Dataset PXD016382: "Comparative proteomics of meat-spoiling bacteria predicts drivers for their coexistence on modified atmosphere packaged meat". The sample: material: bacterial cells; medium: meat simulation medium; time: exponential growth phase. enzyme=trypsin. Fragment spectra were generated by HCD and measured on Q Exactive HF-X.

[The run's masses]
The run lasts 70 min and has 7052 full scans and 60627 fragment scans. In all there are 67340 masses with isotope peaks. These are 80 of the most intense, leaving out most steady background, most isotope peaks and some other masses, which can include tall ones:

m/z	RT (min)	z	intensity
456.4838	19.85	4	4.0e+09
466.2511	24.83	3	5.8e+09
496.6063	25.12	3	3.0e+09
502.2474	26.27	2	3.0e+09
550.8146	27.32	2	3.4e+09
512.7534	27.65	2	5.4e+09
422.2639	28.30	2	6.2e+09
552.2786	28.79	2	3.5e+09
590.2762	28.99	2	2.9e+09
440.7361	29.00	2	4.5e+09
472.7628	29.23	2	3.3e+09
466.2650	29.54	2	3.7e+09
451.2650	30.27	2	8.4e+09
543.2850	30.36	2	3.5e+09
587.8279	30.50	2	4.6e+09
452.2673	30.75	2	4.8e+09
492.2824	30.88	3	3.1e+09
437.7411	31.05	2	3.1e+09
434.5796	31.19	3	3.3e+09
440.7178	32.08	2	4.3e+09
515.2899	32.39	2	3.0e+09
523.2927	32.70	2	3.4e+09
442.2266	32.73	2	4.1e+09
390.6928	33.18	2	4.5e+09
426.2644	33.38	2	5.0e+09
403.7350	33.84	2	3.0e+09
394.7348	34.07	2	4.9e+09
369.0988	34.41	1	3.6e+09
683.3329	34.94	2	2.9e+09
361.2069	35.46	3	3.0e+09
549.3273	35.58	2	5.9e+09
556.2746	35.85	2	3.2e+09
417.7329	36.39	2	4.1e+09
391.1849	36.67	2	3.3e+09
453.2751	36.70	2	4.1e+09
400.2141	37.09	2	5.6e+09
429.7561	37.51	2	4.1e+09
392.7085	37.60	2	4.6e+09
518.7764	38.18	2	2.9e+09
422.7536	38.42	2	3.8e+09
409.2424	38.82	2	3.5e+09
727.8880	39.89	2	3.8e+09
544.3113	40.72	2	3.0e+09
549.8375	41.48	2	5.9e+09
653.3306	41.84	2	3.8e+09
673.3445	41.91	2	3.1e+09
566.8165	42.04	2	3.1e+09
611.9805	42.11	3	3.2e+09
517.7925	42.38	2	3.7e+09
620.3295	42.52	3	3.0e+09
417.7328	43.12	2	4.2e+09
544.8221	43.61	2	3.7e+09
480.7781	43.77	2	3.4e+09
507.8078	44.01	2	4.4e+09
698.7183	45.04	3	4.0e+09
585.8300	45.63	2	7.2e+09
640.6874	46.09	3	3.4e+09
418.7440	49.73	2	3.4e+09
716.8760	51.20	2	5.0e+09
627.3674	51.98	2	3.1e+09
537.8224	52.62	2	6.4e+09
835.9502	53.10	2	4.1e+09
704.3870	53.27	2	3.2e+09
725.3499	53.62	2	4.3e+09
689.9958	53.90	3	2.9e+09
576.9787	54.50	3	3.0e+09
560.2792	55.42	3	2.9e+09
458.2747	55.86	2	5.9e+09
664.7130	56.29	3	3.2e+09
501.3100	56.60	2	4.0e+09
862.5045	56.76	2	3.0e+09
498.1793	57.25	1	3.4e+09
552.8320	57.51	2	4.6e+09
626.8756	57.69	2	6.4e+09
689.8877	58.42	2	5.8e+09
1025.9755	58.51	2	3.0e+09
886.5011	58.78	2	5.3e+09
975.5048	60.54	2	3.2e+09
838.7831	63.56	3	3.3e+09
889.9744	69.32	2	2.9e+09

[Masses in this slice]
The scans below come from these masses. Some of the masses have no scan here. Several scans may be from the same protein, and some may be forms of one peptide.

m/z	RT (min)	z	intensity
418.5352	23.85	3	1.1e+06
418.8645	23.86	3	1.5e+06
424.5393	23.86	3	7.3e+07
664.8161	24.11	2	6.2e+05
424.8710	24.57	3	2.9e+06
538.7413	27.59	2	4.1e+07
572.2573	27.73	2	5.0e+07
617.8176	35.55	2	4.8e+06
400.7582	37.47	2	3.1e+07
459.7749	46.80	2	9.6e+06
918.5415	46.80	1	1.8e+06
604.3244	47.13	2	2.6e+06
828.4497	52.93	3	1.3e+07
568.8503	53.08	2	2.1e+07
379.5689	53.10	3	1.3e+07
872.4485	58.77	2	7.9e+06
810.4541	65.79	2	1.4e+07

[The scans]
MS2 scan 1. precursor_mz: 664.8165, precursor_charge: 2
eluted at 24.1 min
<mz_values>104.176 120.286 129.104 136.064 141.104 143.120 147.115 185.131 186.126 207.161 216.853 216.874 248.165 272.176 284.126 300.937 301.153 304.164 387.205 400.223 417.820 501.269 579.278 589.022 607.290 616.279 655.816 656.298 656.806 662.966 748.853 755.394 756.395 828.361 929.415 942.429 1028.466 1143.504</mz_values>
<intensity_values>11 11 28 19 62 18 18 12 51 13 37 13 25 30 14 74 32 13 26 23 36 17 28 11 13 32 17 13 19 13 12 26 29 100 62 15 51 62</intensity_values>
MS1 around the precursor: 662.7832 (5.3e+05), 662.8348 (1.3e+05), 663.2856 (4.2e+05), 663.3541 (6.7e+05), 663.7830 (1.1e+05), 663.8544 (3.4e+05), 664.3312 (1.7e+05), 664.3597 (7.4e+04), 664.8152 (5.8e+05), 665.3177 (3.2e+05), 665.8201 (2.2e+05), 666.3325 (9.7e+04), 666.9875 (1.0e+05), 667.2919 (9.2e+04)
Peptide call: [Carbamidomethyl]-KDVTPDNDDRP
Estimated probability: 0.85
Close rivals: K[Carbamidomethyl]DVTPDNDDRP (0.05)
These differ only in where the modification sits.
Source protein: PspC domain-containing protein (KII88_04075, A0AB35FZ85)
Peak identities, taking the likeliest candidate:
- y(7), 828.361
- y(10), 1143.504
- y(8), 929.415
- b(1), 186.126
- y(9), 1028.466
- y(5), 616.279
- b(2), 301.153
- y(2), 272.176
- y(3), 387.205
- b(3), 400.223
- precursor-NH3^2+ iso1, 656.806
- precursor-H2O^2+, 655.816
- b(4), 501.269
- b(8), 942.429
- b(2)-NH3, 284.126
- precursor-NH3^2+, 656.298
- b(10)^2+, 607.290

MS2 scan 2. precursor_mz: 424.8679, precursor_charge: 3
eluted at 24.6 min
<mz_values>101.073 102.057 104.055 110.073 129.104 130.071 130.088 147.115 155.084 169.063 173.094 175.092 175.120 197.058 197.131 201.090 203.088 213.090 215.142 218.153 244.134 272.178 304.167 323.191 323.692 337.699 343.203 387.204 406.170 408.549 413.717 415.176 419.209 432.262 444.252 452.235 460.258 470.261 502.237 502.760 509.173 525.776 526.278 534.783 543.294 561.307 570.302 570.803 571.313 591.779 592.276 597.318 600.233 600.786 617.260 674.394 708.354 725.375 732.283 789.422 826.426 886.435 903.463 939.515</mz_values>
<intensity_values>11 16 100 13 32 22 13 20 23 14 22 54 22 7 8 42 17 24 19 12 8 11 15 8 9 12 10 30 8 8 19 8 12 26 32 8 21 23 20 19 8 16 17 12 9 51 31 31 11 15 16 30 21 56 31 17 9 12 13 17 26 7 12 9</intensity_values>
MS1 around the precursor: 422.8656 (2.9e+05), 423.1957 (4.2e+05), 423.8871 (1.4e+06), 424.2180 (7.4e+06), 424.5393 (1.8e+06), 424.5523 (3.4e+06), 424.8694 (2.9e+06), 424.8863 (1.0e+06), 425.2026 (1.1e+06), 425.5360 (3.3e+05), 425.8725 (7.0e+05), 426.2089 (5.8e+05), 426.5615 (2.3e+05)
Peptide call: KDVTPDN[Deamidated]DDRP
Estimated probability: 0.90
Source protein: PspC domain-containing protein (KII88_04075, A0AB35FZ85)
Peak identities:
- b(4), 444.252
- y(5), 617.260
- y(3), 387.204
- y(5)-NH3, 600.233
- y(4), 502.237
- y(6), 732.283
- y(2), 272.178
- b(3), 343.203
- y(7)-H2O^2+, 406.170
- y(7)^2+, 415.176
- b(2), 244.134

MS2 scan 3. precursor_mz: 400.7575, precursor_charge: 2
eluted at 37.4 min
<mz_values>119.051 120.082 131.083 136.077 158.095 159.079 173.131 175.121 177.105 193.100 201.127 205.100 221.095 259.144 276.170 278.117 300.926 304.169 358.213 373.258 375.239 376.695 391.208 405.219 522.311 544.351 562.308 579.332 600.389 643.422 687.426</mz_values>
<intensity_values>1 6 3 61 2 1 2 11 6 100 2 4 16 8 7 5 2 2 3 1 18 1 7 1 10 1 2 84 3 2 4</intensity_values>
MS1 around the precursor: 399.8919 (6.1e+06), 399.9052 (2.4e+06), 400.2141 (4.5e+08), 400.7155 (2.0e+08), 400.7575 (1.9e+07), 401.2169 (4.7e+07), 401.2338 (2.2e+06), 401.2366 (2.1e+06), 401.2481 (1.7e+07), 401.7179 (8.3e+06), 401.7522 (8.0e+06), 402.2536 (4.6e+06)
Peptide call: LSNLVVR
Estimated probability: 0.90
Source protein: UDP-N-acetylenolpyruvoylglucosamine reductase (murB, A0ABS7V360)
Peak identities:
- y(1), 175.121
- y(6), 687.426
- y(5), 600.389
- b(2), 201.127
- y(1)-NH3, 158.095
- a(2), 173.131
- y(3), 373.258
Looks chimeric with: GYGFVTR/2 at m/z 400.21, with b(2) 221.095, y(2) 276.170, b(3) 278.117, y(3) 375.239, y(4) 522.311, y(5) 579.332

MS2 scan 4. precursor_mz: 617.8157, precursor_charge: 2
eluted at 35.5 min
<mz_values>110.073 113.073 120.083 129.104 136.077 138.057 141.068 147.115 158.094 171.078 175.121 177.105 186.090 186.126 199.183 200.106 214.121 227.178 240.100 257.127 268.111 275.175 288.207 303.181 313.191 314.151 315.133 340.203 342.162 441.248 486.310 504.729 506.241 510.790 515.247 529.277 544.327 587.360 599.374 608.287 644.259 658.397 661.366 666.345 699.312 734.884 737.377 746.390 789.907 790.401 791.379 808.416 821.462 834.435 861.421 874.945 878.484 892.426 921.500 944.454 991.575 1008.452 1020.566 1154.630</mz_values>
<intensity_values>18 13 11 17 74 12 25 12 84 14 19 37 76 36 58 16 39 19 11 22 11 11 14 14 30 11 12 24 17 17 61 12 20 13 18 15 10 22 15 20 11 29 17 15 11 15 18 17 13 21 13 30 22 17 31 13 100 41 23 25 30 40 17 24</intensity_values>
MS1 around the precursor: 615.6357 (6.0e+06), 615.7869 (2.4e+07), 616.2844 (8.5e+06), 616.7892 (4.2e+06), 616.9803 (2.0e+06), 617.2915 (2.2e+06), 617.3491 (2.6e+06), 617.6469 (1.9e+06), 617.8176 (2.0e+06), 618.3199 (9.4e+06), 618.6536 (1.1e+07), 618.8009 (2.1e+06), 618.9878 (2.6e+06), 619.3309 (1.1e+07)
Peptide call: LIM[Oxidation]DSDLQGAR
Estimated probability: 0.99
Source protein: UDP-N-acetylenolpyruvoylglucosamine reductase (murB, A0ABS7V360)
Peak identities:
- y(1)-NH3, 158.094
- a(2), 199.183
- y(9), 1008.452
- y(8), 861.421
- y(9)-CH4SO, 944.454
- b(2), 227.178
- y(1), 175.121
- y(7), 746.390
- y(3), 303.181
- y(9)^2+, 504.729
- y(5), 544.327
Looks chimeric with: NAAQNAEYIGYATPNKK/3 at m/z 618.32, with y(1) 147.115, b(2) 186.090, b(3) 257.127, y(4) 486.310, y(5) 587.360, y(6) 658.397, b(7) 699.312, y(7) 821.462, y(8) 878.484, y(9) 991.575, y(10) 1154.630

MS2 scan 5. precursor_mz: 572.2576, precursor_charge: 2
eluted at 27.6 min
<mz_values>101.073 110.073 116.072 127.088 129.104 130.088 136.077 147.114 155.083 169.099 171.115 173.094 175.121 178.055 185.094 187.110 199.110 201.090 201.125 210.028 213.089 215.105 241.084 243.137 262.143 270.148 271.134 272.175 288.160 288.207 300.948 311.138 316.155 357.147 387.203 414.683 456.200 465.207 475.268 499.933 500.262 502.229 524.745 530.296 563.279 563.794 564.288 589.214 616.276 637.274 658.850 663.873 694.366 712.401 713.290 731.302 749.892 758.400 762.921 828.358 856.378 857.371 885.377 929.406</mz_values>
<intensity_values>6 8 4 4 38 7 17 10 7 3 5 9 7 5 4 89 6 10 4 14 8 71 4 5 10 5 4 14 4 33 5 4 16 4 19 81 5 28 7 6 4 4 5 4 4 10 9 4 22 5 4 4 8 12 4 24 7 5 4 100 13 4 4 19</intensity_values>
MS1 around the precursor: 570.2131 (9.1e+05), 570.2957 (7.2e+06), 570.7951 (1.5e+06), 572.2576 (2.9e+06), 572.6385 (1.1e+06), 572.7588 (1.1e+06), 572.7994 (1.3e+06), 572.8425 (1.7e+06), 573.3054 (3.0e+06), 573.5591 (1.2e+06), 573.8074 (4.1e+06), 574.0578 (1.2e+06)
Compared with scan 2, the neutral mass is about 129.08 Da lighter. Recurring here: that scan's y(2), y(3) and y(4).
Peptide call: DVTPDNDDRP
Estimated probability: 0.99
Source protein: PspC domain-containing protein (KII88_04075, A0AB35FZ85)
Peak identities:
- y(7), 828.358
- a(2), 187.110
- y(7)^2+, 414.683
- b(2), 215.105
- y(8)^2+, 465.207
- y(6), 731.302
- y(5), 616.276
- y(8), 929.406
- y(3), 387.203
- b(3), 316.155
- y(2), 272.175
- int PD, 213.089
- int TP, 199.110
- y(8)-H2O^2+, 456.200
- int TP-CO, 171.115
- int PD-CO, 185.094
- y(4), 502.229
- y(6)-H2O^2+, 357.147
- y(6)-H2O, 713.290
- a(3), 288.160
- y(1), 116.072
- int VT, 201.125

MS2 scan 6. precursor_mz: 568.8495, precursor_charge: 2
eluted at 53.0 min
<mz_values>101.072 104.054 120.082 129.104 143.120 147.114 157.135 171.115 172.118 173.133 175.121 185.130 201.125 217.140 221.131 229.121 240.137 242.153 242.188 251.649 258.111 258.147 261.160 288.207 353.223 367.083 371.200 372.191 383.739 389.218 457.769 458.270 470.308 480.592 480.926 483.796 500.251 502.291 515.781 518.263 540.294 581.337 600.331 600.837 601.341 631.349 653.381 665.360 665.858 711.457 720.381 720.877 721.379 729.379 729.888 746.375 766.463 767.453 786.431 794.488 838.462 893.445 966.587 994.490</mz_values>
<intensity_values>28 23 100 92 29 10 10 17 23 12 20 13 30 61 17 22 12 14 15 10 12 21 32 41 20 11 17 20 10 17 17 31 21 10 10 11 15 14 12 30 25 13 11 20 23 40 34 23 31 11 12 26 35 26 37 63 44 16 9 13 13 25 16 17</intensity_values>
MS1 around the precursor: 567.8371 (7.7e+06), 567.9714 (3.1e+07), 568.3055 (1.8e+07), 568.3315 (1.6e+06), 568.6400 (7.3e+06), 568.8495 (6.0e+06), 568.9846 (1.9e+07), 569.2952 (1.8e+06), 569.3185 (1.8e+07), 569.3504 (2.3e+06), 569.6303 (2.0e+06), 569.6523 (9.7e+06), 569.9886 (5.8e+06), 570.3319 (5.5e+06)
Peptide call: GLSILLHDLR
Estimated probability: 0.99
Source protein: UDP-N-acetylenolpyruvoylglucosamine reductase (murB, A0ABS7V360)
Peak identities:
- y(6), 766.463
- y(2), 288.207
- y(5), 653.381
- a(2), 143.120
- y(4), 540.294
- b(3), 258.147
- y(1), 175.121
- b(4)-H2O, 353.223
- b(2), 171.115
- y(8), 966.587
- b(3)-H2O, 240.137
- y(8)^2+, 483.796
- y(6)^2+, 383.739

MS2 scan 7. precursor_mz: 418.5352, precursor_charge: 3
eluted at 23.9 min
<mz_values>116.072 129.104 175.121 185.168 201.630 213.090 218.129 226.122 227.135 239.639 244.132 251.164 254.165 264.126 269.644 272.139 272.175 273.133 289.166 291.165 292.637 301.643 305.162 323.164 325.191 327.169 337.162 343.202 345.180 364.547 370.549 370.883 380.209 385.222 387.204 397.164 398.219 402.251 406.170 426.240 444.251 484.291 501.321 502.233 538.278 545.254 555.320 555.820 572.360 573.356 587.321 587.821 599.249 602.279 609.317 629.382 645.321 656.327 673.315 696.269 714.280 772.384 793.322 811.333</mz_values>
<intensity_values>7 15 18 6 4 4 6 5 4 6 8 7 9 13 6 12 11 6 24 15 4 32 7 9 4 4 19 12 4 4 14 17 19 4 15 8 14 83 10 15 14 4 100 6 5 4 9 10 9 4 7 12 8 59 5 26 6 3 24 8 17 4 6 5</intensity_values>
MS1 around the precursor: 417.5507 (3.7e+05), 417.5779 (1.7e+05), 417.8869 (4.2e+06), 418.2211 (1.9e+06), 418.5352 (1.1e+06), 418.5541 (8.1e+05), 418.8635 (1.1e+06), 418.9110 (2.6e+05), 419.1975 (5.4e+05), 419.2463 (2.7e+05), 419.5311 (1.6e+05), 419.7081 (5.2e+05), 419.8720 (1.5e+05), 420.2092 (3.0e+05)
Peptide call: KDVTPD[Dehydrated]NDDRP
Estimated probability: 0.35
Source protein: PspC domain-containing protein (KII88_04075, A0AB35FZ85), if the peptide is right
Peak identities:
- b(4)-H2O, 426.240
- y(3), 387.204
- b(4), 444.251
- b(3), 343.202
- y(2), 272.175
- y(2)-H2O, 254.165
- y(7)-NH3^2+, 397.164
- y(6)-NH3, 696.269
- y(5)-NH3, 599.249
- b(2), 244.132
- y(1), 116.072
- y(7)-NH3, 793.322
- y(4), 502.233
- b(2)-H2O, 226.122
- b(3)-H2O, 325.191

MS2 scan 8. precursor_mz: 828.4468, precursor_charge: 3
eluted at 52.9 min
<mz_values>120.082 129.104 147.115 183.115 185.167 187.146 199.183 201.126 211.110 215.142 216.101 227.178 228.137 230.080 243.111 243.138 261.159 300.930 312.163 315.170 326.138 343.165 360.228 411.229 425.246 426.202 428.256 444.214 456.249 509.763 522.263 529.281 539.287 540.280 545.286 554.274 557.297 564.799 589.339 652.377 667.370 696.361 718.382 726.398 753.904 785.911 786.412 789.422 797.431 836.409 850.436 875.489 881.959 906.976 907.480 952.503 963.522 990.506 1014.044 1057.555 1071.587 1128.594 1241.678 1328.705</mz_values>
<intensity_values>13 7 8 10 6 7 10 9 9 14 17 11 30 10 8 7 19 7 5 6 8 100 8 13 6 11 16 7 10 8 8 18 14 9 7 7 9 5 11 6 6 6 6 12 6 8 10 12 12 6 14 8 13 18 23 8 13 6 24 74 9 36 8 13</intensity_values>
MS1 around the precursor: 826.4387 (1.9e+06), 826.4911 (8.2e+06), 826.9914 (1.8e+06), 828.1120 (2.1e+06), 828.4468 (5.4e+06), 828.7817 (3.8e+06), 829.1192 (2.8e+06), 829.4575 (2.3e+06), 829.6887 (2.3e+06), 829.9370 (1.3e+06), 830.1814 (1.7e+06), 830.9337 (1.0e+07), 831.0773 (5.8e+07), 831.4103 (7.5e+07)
Peptide call: LNDITILENQSLAPYAHTQVGGK isolated at M+1
Estimated probability: 0.99
Source protein: UDP-N-acetylenolpyruvoylglucosamine reductase (murB, A0ABS7V360)
Peak identities:
- b(3), 343.165
- y(10), 1057.555
- y(11), 1128.594
- b(2), 228.137
- y(19)^2+, 1014.044
- y(17)^2+ iso1, 907.480
- y(3), 261.159
- y(17)^2+, 906.976
- y(10)^2+, 529.281
- int QS, 216.101
- a(4), 428.256
- y(16)^2+, 850.436
- int IT, 215.142
- b(5)-H2O, 539.287
- y(18)^2+, 963.522
- y(13), 1328.705
- y(7), 726.398
- y(8), 797.431
- int IL, 227.178
- y(6), 589.339
- int SL-H2O, 183.115
- int ND, 230.080
- int IL-CO, 199.183
- b(4), 456.249
- y(15)^2+ iso1, 786.412
- b(5), 557.297
- b(2)-NH3, 211.110
- int SL, 201.126
- b(3)-NH3, 326.138
- y(15)^2+, 785.911
- int NQ, 243.111
- y(4), 360.228
- y(12), 1241.678
- y(1), 147.115
- int IT-CO, 187.146
- int NDIT, 444.214
- y(1)-H2O, 129.104
- int LE, 243.138
- a(3), 315.170
- b(6)-H2O, 652.377
- y(11)^2+, 564.799

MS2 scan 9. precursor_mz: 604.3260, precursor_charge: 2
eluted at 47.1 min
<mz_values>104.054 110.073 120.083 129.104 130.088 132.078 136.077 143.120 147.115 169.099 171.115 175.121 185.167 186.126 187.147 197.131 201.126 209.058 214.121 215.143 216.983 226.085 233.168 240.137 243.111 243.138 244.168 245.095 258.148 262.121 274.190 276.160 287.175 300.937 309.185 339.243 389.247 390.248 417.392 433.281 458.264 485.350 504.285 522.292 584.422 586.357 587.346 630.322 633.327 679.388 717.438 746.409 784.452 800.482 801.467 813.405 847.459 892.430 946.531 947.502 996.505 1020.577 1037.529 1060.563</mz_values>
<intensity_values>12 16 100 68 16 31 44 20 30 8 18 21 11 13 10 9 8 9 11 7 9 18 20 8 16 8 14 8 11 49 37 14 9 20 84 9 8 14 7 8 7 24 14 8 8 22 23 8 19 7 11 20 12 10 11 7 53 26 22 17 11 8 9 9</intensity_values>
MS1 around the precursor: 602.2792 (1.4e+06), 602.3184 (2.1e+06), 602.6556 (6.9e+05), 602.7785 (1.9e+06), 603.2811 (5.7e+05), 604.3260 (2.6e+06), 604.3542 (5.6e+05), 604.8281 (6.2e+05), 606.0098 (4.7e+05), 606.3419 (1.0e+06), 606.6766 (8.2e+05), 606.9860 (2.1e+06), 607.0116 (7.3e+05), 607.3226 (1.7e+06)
Peptide call: FNVTLETEVR
Estimated probability: 0.99
Source protein: UDP-N-acetylenolpyruvoylglucosamine reductase (murB, A0ABS7V360)
Peak identities:
- F immonium, 120.083
- y(7), 847.459
- b(2), 262.121
- y(2), 274.190
- y(8), 946.531
- y(1), 175.121
- y(6), 746.409
- y(5), 633.327
- y(4), 504.285
- y(9), 1060.563
- b(2)-NH3, 245.095

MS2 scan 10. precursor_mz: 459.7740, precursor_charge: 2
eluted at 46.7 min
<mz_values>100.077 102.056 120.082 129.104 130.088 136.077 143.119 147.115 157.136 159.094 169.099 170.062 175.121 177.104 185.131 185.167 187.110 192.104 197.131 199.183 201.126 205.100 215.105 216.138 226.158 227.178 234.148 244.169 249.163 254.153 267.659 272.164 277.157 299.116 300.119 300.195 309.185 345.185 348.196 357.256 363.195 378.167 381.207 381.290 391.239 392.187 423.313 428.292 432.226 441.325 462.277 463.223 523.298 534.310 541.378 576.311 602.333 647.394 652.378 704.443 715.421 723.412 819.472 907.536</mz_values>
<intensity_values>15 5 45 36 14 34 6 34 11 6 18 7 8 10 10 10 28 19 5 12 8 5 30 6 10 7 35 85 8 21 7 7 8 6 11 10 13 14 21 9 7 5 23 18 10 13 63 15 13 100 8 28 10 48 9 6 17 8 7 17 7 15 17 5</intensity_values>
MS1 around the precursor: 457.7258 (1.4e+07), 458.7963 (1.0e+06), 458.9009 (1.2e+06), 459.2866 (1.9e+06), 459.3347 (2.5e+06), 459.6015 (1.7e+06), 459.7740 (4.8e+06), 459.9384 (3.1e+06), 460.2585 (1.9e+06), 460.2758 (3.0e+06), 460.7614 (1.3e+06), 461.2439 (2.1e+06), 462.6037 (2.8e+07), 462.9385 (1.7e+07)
Peptide call: VDYLAIPK
Estimated probability: 0.99
Source protein: UDP-N-acetylenolpyruvoylglucosamine reductase (murB, A0ABS7V360)
Peak identities:
- y(2), 244.169
- y(1)-H2O, 129.104
- Y immonium, 136.077
- y(1), 147.115
- b(2), 215.105
- a(2), 187.110
- int DYLA, 463.223
- int YLA, 348.196
- y(6), 704.443
- y(7), 819.472
- y(4), 428.292
- y(1)-NH3, 130.088
- int DYL, 392.187
- y(2)-H2O, 226.158
- y(5), 541.378
- y(3), 357.256
- b(3), 378.167

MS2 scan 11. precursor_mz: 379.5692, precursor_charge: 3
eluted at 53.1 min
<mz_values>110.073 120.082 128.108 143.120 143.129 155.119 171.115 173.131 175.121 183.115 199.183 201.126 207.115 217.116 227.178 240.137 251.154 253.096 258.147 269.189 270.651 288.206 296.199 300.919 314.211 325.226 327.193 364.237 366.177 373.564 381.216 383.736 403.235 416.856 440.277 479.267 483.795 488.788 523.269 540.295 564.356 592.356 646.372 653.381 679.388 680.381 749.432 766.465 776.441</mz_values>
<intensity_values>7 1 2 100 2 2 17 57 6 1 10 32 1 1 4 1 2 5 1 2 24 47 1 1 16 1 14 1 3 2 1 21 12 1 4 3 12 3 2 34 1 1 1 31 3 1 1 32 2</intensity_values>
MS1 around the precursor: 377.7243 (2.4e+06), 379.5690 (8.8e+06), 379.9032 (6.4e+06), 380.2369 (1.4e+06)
Same neutral mass as scan 6, at another charge and at about the same time. The peaks in common include that scan's b(3), y(1), y(2), y(4), y(5), y(6), y(6)^2+ and y(8)^2+.
Peptide call: GLSILLHDLR
Estimated probability: 0.99
Source protein: UDP-N-acetylenolpyruvoylglucosamine reductase (murB, A0ABS7V360)
Peak identities:
- a(2), 143.120
- int LS-CO, 173.131
- y(2), 288.206
- y(4), 540.295
- y(6), 766.465
- int LS, 201.126
- y(5), 653.381
- y(4)^2+, 270.651
- y(6)^2+, 383.736
- b(2), 171.115
- int LSI, 314.211
- y(5)^2+, 327.193
- y(8)^2+, 483.795
- y(3), 403.235
- int IL-CO, 199.183
- H immonium, 110.073
- y(1), 175.121
- int HD, 253.096
- y(7)^2+, 440.277
- int IL, 227.178
- int LLHD, 479.267
- int LH, 251.154
- precursor-H2O^3+, 373.564
- y(4)-NH3, 523.269
- int LLH, 364.237
- int LSI-H2O, 296.199
- b(3)-H2O, 240.137
- b(3), 258.147
- int LS-H2O, 183.115
- y(6)-NH3, 749.432

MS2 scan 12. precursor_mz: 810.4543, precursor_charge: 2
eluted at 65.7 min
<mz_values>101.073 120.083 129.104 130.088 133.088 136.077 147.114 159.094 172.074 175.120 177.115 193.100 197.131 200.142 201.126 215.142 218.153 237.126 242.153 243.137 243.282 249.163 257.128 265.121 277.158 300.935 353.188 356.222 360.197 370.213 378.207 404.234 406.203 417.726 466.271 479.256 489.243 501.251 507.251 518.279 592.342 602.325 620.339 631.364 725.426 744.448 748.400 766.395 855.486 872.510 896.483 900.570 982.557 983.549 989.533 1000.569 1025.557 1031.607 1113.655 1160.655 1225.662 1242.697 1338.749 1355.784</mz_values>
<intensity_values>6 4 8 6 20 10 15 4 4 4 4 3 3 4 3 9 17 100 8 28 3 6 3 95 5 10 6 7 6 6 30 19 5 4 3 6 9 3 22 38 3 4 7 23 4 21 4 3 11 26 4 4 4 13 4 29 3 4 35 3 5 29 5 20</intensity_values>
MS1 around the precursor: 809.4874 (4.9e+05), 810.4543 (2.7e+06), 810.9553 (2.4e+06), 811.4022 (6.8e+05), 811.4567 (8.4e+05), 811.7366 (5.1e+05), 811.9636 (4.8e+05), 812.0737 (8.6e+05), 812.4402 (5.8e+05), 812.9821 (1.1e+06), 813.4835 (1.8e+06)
Peptide call: TYLELQQLLNWAK
Estimated probability: 0.99
Source protein: UDP-N-acetylenolpyruvoylglucosamine reductase (murB, A0ABS7V360)
Peak identities:
- a(2), 237.126
- b(2), 265.121
- y(4), 518.279
- y(9), 1113.655
- b(3), 378.207
- y(8), 1000.569
- y(10), 1242.697
- int LE, 243.137
- y(7), 872.510
- y(5), 631.364
- b(4), 507.251
- y(6), 744.448
- y(11), 1355.784
- y(3), 404.234
- y(2), 218.153
- y(1), 147.114
- y(8)-NH3, 983.549
- y(7)-NH3, 855.486
- Y immonium, 136.077
- int LE-CO, 215.142
- b(4)-H2O, 489.243
- y(1)-H2O, 129.104
- int LQ, 242.153
- b(5), 620.339
- int LEL, 356.222
- b(3)-H2O, 360.197
- y(1)-NH3, 130.088
- Q immonium, 101.073
- int YL-CO, 249.163
- a(4), 479.256
- int LQQ, 370.213
- int YLE, 406.203
- y(10)-NH3, 1225.662
- y(11)-NH3, 1338.749
- int YL, 277.158
- b(8), 989.533
- W immonium, 159.094
- b(5)-H2O, 602.325
- y(2)-H2O, 200.142
- b(6), 748.400
- y(4)-NH3, 501.251
- int QQ, 257.128
- y(2)-NH3, 201.126
- a(5), 592.342

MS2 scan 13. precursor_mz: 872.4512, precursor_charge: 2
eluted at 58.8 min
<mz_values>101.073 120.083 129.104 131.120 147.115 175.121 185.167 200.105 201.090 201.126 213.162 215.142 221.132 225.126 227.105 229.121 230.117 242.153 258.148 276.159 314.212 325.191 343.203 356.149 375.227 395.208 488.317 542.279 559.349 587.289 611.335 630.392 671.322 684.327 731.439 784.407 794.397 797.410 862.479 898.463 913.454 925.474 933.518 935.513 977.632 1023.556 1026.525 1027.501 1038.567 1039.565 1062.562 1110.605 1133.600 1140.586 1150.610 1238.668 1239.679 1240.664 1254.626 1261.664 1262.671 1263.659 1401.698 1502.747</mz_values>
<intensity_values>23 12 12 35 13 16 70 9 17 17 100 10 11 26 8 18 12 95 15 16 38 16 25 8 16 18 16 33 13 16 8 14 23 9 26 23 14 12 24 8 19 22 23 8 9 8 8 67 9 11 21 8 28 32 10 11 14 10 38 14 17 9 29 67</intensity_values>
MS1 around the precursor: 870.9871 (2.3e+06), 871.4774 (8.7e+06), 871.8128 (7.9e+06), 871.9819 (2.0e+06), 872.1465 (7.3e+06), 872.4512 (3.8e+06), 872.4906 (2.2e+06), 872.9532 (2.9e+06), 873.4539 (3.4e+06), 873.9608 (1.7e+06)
Peptide call: IQTFNLNELEFGYR
Estimated probability: 0.99
Source protein: a variant or close relative of UDP-N-acetylenolpyruvoylglucosamine reductase (murB, A0ABS7V360)
Peak identities:
- b(2), 242.153
- y(12), 1502.747
- y(8), 1027.501
- y(10), 1254.626
- y(4), 542.279
- y(9), 1140.586
- y(11), 1401.698
- b(2)-NH3, 225.126
- b(3), 343.203
- y(6), 784.407
- y(5), 671.322
- Q immonium, 101.073
- y(7), 913.454
- y(3), 395.208
- b(5)-NH3, 587.289
- b(3)-H2O, 325.191
- y(1), 175.121
- F immonium, 120.083
- int QT, 230.117
Looks chimeric with: VLTPEEKAELQIQAEAMTAALVEK/3 at m/z 871.48, with y(1) 147.115, b(2) 213.162, y(2) 276.159, b(3) 314.212, y(3) 375.227, y(4) 488.317, y(5) 559.349, y(6) 630.392, y(7) 731.439, y(8) 862.479, y(9) 933.518, y(10) 1062.562, y(11) 1133.600, y(12) 1261.664

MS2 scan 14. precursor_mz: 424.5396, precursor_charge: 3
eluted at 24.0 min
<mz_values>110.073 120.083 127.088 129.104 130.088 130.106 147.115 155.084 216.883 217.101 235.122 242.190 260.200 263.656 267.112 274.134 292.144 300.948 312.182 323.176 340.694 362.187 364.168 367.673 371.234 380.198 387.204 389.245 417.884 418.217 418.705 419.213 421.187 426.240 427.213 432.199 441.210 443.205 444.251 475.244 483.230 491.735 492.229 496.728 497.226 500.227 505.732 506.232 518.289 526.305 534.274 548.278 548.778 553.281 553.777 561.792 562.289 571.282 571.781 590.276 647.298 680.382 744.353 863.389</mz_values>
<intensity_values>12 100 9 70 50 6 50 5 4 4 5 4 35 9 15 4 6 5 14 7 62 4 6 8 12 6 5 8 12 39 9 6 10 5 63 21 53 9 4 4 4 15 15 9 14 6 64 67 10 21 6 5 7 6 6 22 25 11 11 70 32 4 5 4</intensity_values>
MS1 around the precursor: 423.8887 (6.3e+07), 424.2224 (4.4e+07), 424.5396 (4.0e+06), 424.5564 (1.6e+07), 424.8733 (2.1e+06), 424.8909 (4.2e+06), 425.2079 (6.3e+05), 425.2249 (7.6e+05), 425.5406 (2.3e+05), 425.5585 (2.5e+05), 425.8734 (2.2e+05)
Peptide call: unassigned

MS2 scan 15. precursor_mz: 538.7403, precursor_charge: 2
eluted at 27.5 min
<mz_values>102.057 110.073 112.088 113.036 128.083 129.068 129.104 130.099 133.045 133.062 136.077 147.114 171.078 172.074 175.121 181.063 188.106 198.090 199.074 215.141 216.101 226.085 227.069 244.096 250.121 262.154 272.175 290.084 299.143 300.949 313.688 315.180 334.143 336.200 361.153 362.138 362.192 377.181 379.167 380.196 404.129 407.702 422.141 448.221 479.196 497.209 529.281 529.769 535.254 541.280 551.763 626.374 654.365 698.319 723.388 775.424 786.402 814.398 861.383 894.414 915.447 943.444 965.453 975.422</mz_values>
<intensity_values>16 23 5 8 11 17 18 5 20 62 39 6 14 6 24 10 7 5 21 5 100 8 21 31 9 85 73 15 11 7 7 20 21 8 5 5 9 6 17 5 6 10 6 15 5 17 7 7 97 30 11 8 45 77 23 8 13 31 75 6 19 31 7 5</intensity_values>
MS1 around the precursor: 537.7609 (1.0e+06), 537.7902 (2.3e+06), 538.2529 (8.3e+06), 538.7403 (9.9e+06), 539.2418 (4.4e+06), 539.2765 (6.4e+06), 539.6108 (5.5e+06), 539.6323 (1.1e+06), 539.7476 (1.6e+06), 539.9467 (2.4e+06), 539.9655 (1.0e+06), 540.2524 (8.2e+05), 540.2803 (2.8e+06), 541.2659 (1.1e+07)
Peptide call: TNYYSADSR
Estimated probability: 0.99
Source protein: PspC domain-containing protein (KII88_04075, A0AB35FZ85)
Peak identities:
- b(2), 216.101
- y(5), 535.254
- y(2), 262.154
- y(6), 698.319
- y(7), 861.383
- Y immonium, 136.077
- y(1), 175.121
- b(2)-NH3, 199.074
- b(3), 379.167
- y(4), 448.221
- a(2), 188.106
- y(3), 377.181
- b(3)-H2O, 361.153
- b(3)-NH3, 362.138
- b(2)-H2O, 198.090
- y(8), 975.422
- R-NH3 immonium, 112.088

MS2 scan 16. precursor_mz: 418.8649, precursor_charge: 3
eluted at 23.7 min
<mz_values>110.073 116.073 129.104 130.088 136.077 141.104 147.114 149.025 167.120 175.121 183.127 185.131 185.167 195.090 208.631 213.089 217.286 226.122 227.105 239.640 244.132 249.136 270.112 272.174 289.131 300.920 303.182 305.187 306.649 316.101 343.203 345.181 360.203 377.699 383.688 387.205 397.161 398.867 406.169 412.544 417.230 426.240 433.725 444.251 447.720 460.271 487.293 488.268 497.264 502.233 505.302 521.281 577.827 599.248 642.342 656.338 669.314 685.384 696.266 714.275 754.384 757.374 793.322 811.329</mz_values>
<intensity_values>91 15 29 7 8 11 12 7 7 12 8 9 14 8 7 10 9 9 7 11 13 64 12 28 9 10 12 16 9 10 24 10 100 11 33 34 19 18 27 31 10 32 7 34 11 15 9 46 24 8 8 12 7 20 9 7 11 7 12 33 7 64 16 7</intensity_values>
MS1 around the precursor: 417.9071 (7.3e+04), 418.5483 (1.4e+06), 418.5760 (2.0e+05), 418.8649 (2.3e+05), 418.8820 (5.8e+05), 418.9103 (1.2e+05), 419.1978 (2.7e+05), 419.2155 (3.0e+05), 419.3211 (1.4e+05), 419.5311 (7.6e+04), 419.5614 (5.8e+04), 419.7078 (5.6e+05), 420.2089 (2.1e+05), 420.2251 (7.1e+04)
Relative to scan 2, this peptide measures about 18.01 Da lighter. Recurring here: scan 2's b(2), b(3), b(4), y(2), y(3) and y(4). Moved by the same mass, divided by the ion's charge: that scan's y(5) to 599.248, y(6) to 714.275, y(7)^2+ to 406.169.
Peptide call: KDVTPDN[Ammonia-loss]DDRP
Estimated probability: 0.90
Source protein: PspC domain-containing protein (KII88_04075, A0AB35FZ85)
Peak identities:
- y(3), 387.205
- b(4), 444.251
- y(6), 714.275
- b(4)-H2O, 426.240
- y(2), 272.174
- y(7)^2+, 406.169
- b(3), 343.203
- y(5), 599.248
- y(7)-H2O^2+, 397.161
- y(7)-H2O, 793.322
- y(1), 116.073
- b(2), 244.132
- y(6)-H2O, 696.266
- b(2)-H2O, 226.122
- y(4), 502.233
- b(6), 656.338
- b(2)-NH3, 227.105
- y(7), 811.329

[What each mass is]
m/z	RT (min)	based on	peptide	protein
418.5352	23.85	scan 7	KDVTPD[Dehydrated]NDDRP (only a guess)	PspC domain-containing protein (A0AB35FZ85), if the peptide is right
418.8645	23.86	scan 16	KDVTPDN[Ammonia-loss]DDRP	PspC domain-containing protein (A0AB35FZ85)
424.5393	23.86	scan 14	unknown	-
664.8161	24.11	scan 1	[Carbamidomethyl]-KDVTPDNDDRP (site uncertain)	PspC domain-containing protein (A0AB35FZ85)
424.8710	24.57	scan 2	KDVTPDN[Deamidated]DDRP	PspC domain-containing protein (A0AB35FZ85)
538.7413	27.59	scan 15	TNYYSADSR	PspC domain-containing protein (A0AB35FZ85)
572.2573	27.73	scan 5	DVTPDNDDRP	PspC domain-containing protein (A0AB35FZ85)
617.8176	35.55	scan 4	LIM[Oxidation]DSDLQGAR	murB
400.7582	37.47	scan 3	LSNLVVR	murB
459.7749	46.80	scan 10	VDYLAIPK	murB
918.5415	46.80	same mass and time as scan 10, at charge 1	VDYLAIPK	murB
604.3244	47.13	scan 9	FNVTLETEVR	murB
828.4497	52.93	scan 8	LNDITILENQSLAPYAHTQVGGK isolated at M+1	murB
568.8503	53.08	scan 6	GLSILLHDLR	murB
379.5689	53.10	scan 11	GLSILLHDLR	murB
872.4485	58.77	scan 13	IQTFNLNELEFGYR	a variant or close relative of murB
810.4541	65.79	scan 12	TYLELQQLLNWAK	murB

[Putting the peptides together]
- Scans 1, 2, 5, 15 and 16: 3 peptides of PspC domain-containing protein (KII88_04075, A0AB35FZ85). These scans cover residues 68-87 of its 87 residues. Scan 7 may belong here too.
- Scans 3, 4, 6, 8, 9, 10, 11, 12 and 13: 8 peptides of UDP-N-acetylenolpyruvoylglucosamine reductase (murB, A0ABS7V360) or of its close relatives.